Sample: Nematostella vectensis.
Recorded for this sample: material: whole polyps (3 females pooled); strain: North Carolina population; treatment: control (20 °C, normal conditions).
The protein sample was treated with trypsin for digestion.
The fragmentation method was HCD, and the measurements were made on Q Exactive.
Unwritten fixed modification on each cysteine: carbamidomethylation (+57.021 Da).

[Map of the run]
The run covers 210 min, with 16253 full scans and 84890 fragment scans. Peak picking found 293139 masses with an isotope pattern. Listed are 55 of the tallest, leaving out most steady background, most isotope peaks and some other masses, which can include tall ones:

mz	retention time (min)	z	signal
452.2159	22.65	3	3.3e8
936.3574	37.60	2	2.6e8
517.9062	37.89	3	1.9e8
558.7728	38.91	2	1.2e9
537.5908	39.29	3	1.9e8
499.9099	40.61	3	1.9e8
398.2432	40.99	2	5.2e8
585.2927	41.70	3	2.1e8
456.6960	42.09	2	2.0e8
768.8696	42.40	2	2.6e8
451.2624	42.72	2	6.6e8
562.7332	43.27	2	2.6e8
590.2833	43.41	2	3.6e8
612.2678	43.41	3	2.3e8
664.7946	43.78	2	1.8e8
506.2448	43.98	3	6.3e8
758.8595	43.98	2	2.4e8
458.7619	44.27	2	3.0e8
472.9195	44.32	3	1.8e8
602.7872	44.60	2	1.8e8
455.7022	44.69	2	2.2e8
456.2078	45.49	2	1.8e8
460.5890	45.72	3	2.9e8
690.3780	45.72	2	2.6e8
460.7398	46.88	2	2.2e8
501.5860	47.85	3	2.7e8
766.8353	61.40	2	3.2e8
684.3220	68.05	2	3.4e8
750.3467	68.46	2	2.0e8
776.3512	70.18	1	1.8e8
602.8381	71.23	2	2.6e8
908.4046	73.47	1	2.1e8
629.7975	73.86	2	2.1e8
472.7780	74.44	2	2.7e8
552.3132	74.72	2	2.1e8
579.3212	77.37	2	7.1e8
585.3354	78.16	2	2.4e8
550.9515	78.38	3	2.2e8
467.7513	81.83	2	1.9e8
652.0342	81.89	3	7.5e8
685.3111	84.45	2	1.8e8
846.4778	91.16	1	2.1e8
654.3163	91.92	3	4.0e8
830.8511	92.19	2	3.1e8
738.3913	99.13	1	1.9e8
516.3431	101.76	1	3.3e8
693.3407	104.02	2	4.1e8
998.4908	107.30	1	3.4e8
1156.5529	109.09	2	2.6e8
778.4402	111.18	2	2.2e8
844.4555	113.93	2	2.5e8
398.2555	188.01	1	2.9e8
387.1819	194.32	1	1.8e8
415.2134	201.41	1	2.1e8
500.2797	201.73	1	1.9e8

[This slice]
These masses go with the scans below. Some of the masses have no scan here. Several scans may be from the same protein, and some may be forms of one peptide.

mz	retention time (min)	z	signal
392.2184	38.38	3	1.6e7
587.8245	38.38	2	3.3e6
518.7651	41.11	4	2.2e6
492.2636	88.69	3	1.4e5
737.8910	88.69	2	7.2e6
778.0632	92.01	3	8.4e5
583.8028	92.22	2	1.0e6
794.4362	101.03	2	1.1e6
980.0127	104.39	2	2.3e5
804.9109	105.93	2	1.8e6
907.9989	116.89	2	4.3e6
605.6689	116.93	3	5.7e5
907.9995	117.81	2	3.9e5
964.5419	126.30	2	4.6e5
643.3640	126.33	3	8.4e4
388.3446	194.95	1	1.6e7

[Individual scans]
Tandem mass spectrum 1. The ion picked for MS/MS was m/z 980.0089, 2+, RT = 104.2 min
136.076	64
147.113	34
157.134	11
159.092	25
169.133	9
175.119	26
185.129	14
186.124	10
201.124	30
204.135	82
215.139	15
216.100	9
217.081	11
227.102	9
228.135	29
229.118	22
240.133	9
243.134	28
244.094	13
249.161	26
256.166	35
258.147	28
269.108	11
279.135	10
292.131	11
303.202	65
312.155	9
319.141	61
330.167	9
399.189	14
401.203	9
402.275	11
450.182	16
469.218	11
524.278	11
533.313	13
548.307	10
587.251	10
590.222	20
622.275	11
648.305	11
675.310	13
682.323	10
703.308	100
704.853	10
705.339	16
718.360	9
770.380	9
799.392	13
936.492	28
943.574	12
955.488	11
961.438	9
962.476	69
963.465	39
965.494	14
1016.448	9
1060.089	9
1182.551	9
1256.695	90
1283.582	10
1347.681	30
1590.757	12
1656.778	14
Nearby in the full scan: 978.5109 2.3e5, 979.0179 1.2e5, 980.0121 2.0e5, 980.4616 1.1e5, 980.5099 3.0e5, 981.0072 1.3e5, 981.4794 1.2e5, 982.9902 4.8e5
Fragment annotation:
ion	m/z
y1 +K	147.113
y2 +G	204.135
y3 +V	303.202
y4 +V	402.275
y5 +M	533.313
y9	943.574
y12 +PES	1256.695
b5	590.222
b6 +L	703.308
b9 +PES	1016.448
b15	1656.778
y2-H2O	186.124
b2-NH3	227.102
b12-H2O 2+	648.305
b13-H2O 2+	704.853
b13-NH3 2+	705.339
VVG internal	256.166
Likeliest peptide: KDGCELPESPISIMVVGK (90%)
From: Calponin-homology (CH) domain-containing protein (NEMVEDRAFT_v1g239614, A7RNL3)

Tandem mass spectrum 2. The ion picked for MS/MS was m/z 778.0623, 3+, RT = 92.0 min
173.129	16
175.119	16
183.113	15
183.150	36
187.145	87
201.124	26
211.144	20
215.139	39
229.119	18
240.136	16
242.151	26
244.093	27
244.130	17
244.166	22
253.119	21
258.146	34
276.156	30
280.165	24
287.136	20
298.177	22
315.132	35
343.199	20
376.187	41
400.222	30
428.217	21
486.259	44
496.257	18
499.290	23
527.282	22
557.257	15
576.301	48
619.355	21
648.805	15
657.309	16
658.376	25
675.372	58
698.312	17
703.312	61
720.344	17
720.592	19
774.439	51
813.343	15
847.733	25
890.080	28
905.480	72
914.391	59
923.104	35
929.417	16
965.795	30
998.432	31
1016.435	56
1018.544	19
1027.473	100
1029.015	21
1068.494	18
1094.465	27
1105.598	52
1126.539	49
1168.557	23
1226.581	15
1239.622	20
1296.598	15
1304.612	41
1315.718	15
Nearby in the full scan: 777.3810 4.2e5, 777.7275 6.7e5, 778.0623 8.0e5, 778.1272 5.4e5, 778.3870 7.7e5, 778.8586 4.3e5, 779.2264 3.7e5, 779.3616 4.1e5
Fragment annotation:
ion	m/z
y2 +EK	276.156
y5 +GKD	576.301
y6 +V	675.372
y7 +V	774.439
y8 +M	905.480
y10 +SI	1105.598
y12 2+ +PI	658.376
b2 +KD	244.130
b6	703.312
b8 +PE	929.417
b9 +S	1016.435
b10 2+ +P	557.257
b11 +I	1226.581
b12 2+ +S	657.309
y2-H2O	258.146
b9-H2O	998.432
b12-NH3	1296.598
SPI-H2O internal	280.165
SPI internal	298.177
VGKD internal	400.222
Likeliest peptide: KDGCELPESPISIMVVGKDEK picked at isotope +1 (99%)
From: Calponin-homology (CH) domain-containing protein (NEMVEDRAFT_v1g239614, A7RNL3)

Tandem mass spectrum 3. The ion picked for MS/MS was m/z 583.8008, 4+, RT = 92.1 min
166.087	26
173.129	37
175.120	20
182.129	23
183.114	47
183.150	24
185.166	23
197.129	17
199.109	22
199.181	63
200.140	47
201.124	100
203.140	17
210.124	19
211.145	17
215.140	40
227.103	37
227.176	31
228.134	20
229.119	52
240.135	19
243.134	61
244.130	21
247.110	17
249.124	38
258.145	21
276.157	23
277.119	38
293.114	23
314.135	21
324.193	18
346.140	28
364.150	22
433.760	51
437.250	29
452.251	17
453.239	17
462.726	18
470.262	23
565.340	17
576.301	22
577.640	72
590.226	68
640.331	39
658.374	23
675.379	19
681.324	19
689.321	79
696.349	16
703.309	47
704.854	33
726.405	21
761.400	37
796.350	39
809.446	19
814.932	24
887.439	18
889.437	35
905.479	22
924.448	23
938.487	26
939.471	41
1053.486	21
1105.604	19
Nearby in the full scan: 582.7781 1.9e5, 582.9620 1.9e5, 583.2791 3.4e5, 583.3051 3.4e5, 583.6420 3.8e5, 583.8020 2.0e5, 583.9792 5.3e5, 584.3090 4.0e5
Fragment annotation:
ion	m/z
y2 +EK	276.157
y5 +GKD	576.301
y6 +V	675.379
y8 +MV	905.479
y8 2+	453.239
y10 +SI	1105.604
y12 2+ +PI	658.374
y15 2+ +PES	814.932
b2 +KD	244.130
b5 +GCE	590.226
b6 +L	703.309
y2-H2O	258.145
b2-NH3	227.103
b13-H2O 2+	704.854
Likeliest peptide: KDGCELPESPISIMVVGKDEK picked at isotope +1 (90%)
From: Calponin-homology (CH) domain-containing protein (NEMVEDRAFT_v1g239614, A7RNL3)

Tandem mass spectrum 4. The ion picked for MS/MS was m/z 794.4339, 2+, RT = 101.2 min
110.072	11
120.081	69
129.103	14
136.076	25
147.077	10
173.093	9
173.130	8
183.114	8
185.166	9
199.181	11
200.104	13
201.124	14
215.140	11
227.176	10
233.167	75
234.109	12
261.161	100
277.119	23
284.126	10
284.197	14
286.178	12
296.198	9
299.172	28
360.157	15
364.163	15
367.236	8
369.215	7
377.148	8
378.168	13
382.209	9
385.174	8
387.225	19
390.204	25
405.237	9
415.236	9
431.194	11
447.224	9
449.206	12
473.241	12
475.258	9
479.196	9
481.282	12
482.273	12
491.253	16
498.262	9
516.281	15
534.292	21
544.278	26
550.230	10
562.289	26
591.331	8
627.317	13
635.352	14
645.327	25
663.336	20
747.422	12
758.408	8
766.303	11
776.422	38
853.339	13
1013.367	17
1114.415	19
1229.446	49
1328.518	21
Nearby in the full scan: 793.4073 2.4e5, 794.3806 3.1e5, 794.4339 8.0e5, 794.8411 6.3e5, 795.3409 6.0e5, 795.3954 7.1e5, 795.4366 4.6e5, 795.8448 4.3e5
Fragment annotation:
ion	m/z
y5	591.331
y7 +GV	747.422
y9 2+ +TL	481.282
b2 +LL	227.176
b6	627.317
a2	199.181
imm(F)	120.081
Likeliest peptide: LLNGDNTLGVAFTPR (35%)
From: Calponin-homology (CH) domain-containing protein (NEMVEDRAFT_v1g239614, A7RNL3), if the peptide is right

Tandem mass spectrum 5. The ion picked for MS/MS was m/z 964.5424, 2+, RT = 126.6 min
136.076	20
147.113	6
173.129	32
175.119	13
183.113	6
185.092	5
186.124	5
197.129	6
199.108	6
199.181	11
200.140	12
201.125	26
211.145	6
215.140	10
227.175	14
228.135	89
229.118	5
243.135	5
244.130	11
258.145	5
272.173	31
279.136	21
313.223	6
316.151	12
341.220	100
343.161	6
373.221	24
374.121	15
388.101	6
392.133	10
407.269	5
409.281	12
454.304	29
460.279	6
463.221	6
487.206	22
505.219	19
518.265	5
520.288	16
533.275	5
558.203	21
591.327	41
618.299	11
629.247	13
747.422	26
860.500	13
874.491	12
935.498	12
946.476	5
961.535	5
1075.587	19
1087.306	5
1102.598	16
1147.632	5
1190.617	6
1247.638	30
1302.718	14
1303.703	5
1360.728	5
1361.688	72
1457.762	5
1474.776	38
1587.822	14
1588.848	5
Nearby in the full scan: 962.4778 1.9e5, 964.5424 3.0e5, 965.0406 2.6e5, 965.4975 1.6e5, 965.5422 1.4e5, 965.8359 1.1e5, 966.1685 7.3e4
Fragment annotation:
ion	m/z
y1 +R	175.119
y2 +P	272.173
y3 +T	373.221
y4 +F	520.288
y5 +A	591.327
y7 +GV	747.422
y8 +L	860.500
y10 +NT	1075.587
y11 +D	1190.617
y12 +G	1247.638
y13 +N	1361.688
y14 +L	1474.776
b2 +LN	228.135
b3 +L	341.220
b4 +L	454.304
y14-NH3	1457.762
a2	200.140
a3	313.223
TL-H2O internal	197.129
TP internal	199.108
LL-CO internal	199.181
TL internal	215.140
LL internal	227.175
Likeliest peptide: LNLLLNGDNTLGVAFTPR (99%)
From: Calponin-homology (CH) domain-containing protein (NEMVEDRAFT_v1g239614, A7RNL3)

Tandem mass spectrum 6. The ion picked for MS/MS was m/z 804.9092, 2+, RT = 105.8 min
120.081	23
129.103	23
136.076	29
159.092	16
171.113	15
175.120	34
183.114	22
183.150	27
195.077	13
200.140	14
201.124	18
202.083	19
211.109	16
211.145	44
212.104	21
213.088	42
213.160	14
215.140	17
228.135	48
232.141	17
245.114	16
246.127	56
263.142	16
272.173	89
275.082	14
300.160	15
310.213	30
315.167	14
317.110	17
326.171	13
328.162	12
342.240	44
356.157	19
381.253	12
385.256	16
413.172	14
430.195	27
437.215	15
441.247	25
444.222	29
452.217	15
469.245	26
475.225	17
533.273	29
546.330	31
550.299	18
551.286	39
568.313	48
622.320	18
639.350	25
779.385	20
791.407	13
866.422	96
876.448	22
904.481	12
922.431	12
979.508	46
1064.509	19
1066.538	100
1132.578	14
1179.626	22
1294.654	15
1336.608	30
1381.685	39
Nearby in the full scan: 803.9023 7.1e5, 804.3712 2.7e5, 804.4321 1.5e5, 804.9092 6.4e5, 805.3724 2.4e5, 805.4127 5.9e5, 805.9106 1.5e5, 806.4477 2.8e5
Fragment annotation:
ion	m/z
y1 +R	175.120
y2 +P	272.173
y3 +I	385.256
y6 +CSF	779.385
y7 +S	866.422
y8 +L	979.508
y9 +S	1066.538
y10 +L	1179.626
y11 +D	1294.654
y12 +S	1381.685
b2 +LN	228.135
b3 +S	315.167
b4 +D	430.195
b2-NH3	211.109
b4-NH3	413.172
a2	200.140
NSD internal	317.110
imm(F)	120.081
Likeliest peptide: LNSDLSLSCSFIPR (99%)
From: Calponin-homology (CH) domain-containing protein (NEMVEDRAFT_v1g239614, A7RNL3)

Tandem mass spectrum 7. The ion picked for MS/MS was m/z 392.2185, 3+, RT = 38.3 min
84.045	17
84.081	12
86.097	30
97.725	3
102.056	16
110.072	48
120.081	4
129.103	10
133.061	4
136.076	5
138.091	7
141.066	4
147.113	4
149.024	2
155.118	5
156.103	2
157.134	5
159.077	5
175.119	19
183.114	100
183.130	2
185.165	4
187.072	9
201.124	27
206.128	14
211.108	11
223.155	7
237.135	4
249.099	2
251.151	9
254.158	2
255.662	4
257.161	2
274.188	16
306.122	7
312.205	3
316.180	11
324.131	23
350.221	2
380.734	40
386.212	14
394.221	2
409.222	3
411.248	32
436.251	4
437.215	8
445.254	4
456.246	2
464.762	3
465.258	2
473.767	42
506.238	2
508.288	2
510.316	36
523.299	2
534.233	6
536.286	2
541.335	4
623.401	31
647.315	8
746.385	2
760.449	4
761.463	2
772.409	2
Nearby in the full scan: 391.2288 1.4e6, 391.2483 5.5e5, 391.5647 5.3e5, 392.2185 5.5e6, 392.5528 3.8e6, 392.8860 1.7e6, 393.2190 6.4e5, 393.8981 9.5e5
Fragment annotation:
ion	m/z
y1 +R	175.119
y2 +V	274.188
y3 +H	411.248
y3 2+	206.128
y4 +V	510.316
y4 2+	255.662
y5 +L	623.401
y5 2+	312.205
y6 2+ +H	380.734
y7 2+ +E	445.254
y8 2+ +G	473.767
y8 3+	316.180
y9 2+ +V	523.299
y2-NH3	257.161
y3-NH3	394.221
y7-H2O 2+	436.251
y8-H2O 2+	464.762
y8-NH3 2+	465.258
b2-H2O	211.108
b5-H2O	534.233
b6-H2O	647.315
b7-H2O	746.385
a1	102.056
a2	201.124
p-H2O 3+	386.212
GE-CO internal	159.077
GE internal	187.072
HL-CO internal	223.155
VH internal	237.135
HL internal	251.151
GEH-H2O internal	306.122
GEH internal	324.131
HLV internal	350.221
GEHL internal	437.215
imm(E-H2O)	84.045
imm(L/I)	86.097
imm(H)	110.072
Likeliest peptide: EVGEHLVHVR (99%)
From: Calponin-homology (CH) domain-containing protein (NEMVEDRAFT_v1g239614, A7RNL3)

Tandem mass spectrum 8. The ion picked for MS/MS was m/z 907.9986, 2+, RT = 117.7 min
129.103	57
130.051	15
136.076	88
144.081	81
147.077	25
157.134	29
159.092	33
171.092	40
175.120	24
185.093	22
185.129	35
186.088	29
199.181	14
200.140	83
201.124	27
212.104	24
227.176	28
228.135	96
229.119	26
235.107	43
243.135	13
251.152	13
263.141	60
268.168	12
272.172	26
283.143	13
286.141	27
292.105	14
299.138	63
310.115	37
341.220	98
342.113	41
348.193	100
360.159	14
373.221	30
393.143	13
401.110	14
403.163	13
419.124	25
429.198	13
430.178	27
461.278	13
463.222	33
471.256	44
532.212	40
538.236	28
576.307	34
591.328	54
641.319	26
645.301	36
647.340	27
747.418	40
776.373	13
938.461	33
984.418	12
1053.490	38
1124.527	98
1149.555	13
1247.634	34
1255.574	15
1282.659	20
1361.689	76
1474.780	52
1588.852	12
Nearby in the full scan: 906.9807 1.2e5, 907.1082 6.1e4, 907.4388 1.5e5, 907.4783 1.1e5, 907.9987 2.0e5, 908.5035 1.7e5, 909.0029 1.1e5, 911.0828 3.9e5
Relative to scan 5, this peptide measures about 113.09 Da lighter. Shared peaks include that scan's y1, y2, y3, y5, y7, y12, y13 and y14. Moved by the same mass: that scan's b3 to 228.135 (b2 here), b4 to 341.220 (b3 here).
Fragment annotation:
ion	m/z
y1 +R	175.120
y2 +P	272.172
y3 +T	373.221
y5 +AF	591.328
y7 +GV	747.418
y12	1247.634
y13 +N	1361.689
y14 +L	1474.780
b2 +NL	228.135
b3 +L	341.220
b9-NH3	938.461
a2	200.140
Likeliest peptide: NLLLNGDNTLGVAFTPR (99%)
From: Calponin-homology (CH) domain-containing protein (NEMVEDRAFT_v1g239614, A7RNL3)

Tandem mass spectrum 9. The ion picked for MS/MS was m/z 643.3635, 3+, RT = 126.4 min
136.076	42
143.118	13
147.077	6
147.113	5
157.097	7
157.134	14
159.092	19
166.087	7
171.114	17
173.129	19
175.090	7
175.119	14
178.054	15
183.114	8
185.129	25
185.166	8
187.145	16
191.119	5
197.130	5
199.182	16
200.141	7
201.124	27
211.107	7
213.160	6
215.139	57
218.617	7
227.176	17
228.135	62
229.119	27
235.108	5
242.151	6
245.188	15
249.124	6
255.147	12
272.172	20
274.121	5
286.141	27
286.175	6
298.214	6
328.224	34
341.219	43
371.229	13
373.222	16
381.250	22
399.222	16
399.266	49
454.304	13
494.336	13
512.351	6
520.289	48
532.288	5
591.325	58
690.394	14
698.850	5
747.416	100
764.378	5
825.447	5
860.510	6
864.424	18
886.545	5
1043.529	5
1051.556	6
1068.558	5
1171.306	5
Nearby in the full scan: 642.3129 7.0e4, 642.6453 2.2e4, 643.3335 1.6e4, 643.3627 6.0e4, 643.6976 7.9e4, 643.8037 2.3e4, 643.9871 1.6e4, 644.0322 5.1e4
Same neutral mass as scan 5, at another charge and at about the same time. Recurring here: that scan's b3, b4, y1, y2, y3, y4, y5 and y7.
Fragment annotation:
ion	m/z
y1 +R	175.119
y2 +P	272.172
y3 +T	373.222
y4 +F	520.289
y5 +A	591.325
y6 +V	690.394
y7 +G	747.416
b2 +LN	228.135
b3 +L	341.219
b4 +L	454.304
y2-NH3	255.147
b2-NH3	211.107
a2	200.141
TLGV internal	371.229
Likeliest peptide: LNLLLNGDNTLGVAFTPR (99%)
From: Calponin-homology (CH) domain-containing protein (NEMVEDRAFT_v1g239614, A7RNL3)

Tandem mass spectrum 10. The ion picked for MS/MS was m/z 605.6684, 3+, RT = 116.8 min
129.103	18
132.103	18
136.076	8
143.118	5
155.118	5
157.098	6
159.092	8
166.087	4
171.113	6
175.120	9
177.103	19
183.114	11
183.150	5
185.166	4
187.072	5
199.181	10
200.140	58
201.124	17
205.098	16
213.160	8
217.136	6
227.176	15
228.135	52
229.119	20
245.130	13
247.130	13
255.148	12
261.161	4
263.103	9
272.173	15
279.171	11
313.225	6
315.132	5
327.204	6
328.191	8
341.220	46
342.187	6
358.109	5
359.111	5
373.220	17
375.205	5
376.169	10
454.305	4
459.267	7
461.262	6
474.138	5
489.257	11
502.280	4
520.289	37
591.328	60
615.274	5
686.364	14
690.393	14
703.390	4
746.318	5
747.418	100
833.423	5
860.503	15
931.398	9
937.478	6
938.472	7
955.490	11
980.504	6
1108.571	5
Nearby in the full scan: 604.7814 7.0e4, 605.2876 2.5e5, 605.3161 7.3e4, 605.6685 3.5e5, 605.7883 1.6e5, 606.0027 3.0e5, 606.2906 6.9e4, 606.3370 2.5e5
Same neutral mass as scan 8, in a different charge state. Recurring here: scan 8's b2, b3, y1, y2, y3, y5 and y7.
Fragment annotation:
ion	m/z
y1 +R	175.120
y2 +P	272.173
y3 +T	373.220
y4 +F	520.289
y5 +A	591.328
y6 +V	690.393
y7 +G	747.418
y8 +L	860.503
b2 +NL	228.135
b3 +L	341.220
b4 +L	454.305
b9	955.490
y2-NH3	255.148
y4-H2O	502.280
b9-H2O	937.478
b11-NH3	1108.571
a2	200.140
a3	313.225
GV-CO internal	129.103
LG-CO internal	143.118
GV internal	157.098
LG internal	171.113
LL-CO internal	199.181
LL internal	227.176
GVAF internal	375.205
Likeliest peptide: NLLLNGDNTLGVAFTPR (99%)
From: Calponin-homology (CH) domain-containing protein (NEMVEDRAFT_v1g239614, A7RNL3)

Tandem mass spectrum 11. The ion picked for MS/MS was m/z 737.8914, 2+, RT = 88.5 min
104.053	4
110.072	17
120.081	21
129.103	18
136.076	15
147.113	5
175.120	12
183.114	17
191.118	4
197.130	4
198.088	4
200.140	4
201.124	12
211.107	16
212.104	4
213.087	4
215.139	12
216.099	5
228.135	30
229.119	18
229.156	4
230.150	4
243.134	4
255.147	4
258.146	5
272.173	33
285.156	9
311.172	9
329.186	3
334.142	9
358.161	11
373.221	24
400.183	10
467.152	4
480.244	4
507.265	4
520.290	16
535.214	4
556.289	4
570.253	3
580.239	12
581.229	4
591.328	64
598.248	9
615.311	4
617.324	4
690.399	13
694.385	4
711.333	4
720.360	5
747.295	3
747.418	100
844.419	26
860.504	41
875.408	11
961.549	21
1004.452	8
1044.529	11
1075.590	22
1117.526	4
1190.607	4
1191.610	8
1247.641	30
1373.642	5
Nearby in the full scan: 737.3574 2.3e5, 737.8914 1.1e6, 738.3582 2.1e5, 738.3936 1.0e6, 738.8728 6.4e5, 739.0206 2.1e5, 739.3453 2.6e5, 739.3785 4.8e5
Compared with scan 8, this peptide measures about 340.21 Da lighter. Shared peaks include that scan's y1, y2, y3, y5, y7 and y12.
Fragment annotation:
ion	m/z
y1 +R	175.120
y2 +P	272.173
y3 +T	373.221
y4 +F	520.290
y5 +A	591.328
y6 +V	690.399
y7 +G	747.418
y8 +L	860.504
y9 +T	961.549
y10 +N	1075.590
y12 +GD	1247.641
b2 +LN	228.135
b3 +G	285.156
b4 +D	400.183
y2-NH3	255.147
b2-NH3	211.107
b6-NH3	598.248
b7-NH3	711.333
a2	200.140
TL-H2O internal	197.130
NT-H2O internal	198.088
TL internal	215.139
NT internal	216.099
imm(F)	120.081
Likeliest peptide: LNGDNTLGVAFTPR (99%)
From: Calponin-homology (CH) domain-containing protein (NEMVEDRAFT_v1g239614, A7RNL3)

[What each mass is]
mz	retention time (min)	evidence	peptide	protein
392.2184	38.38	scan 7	EVGEHLVHVR	Calponin-homology (CH) domain-containing protein (A7RNL3)
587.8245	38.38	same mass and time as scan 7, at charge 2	EVGEHLVHVR	Calponin-homology (CH) domain-containing protein (A7RNL3)
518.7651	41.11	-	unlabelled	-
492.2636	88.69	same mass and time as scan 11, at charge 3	LNGDNTLGVAFTPR	Calponin-homology (CH) domain-containing protein (A7RNL3)
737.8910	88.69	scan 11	LNGDNTLGVAFTPR	Calponin-homology (CH) domain-containing protein (A7RNL3)
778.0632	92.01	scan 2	KDGCELPESPISIMVVGKDEK picked at isotope +1	Calponin-homology (CH) domain-containing protein (A7RNL3)
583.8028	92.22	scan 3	KDGCELPESPISIMVVGKDEK picked at isotope +1	Calponin-homology (CH) domain-containing protein (A7RNL3)
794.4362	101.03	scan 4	LLNGDNTLGVAFTPR (only a guess)	Calponin-homology (CH) domain-containing protein (A7RNL3), if the peptide is right
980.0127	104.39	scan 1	KDGCELPESPISIMVVGK	Calponin-homology (CH) domain-containing protein (A7RNL3)
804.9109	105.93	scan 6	LNSDLSLSCSFIPR	Calponin-homology (CH) domain-containing protein (A7RNL3)
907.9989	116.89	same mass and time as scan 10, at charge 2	NLLLNGDNTLGVAFTPR	Calponin-homology (CH) domain-containing protein (A7RNL3)
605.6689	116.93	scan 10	NLLLNGDNTLGVAFTPR	Calponin-homology (CH) domain-containing protein (A7RNL3)
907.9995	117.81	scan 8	NLLLNGDNTLGVAFTPR	Calponin-homology (CH) domain-containing protein (A7RNL3)
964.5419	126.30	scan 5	LNLLLNGDNTLGVAFTPR	Calponin-homology (CH) domain-containing protein (A7RNL3)
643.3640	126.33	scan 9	LNLLLNGDNTLGVAFTPR	Calponin-homology (CH) domain-containing protein (A7RNL3)
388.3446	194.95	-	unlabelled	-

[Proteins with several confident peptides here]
- Scans 1, 2, 3, 5, 6, 7, 8, 9, 10 and 11: 7 peptides of Calponin-homology (CH) domain-containing protein (NEMVEDRAFT_v1g239614, A7RNL3). These scans cover residues 2380-2393 and 2464-2512 of its 3367 residues. Scan 4 may belong here too.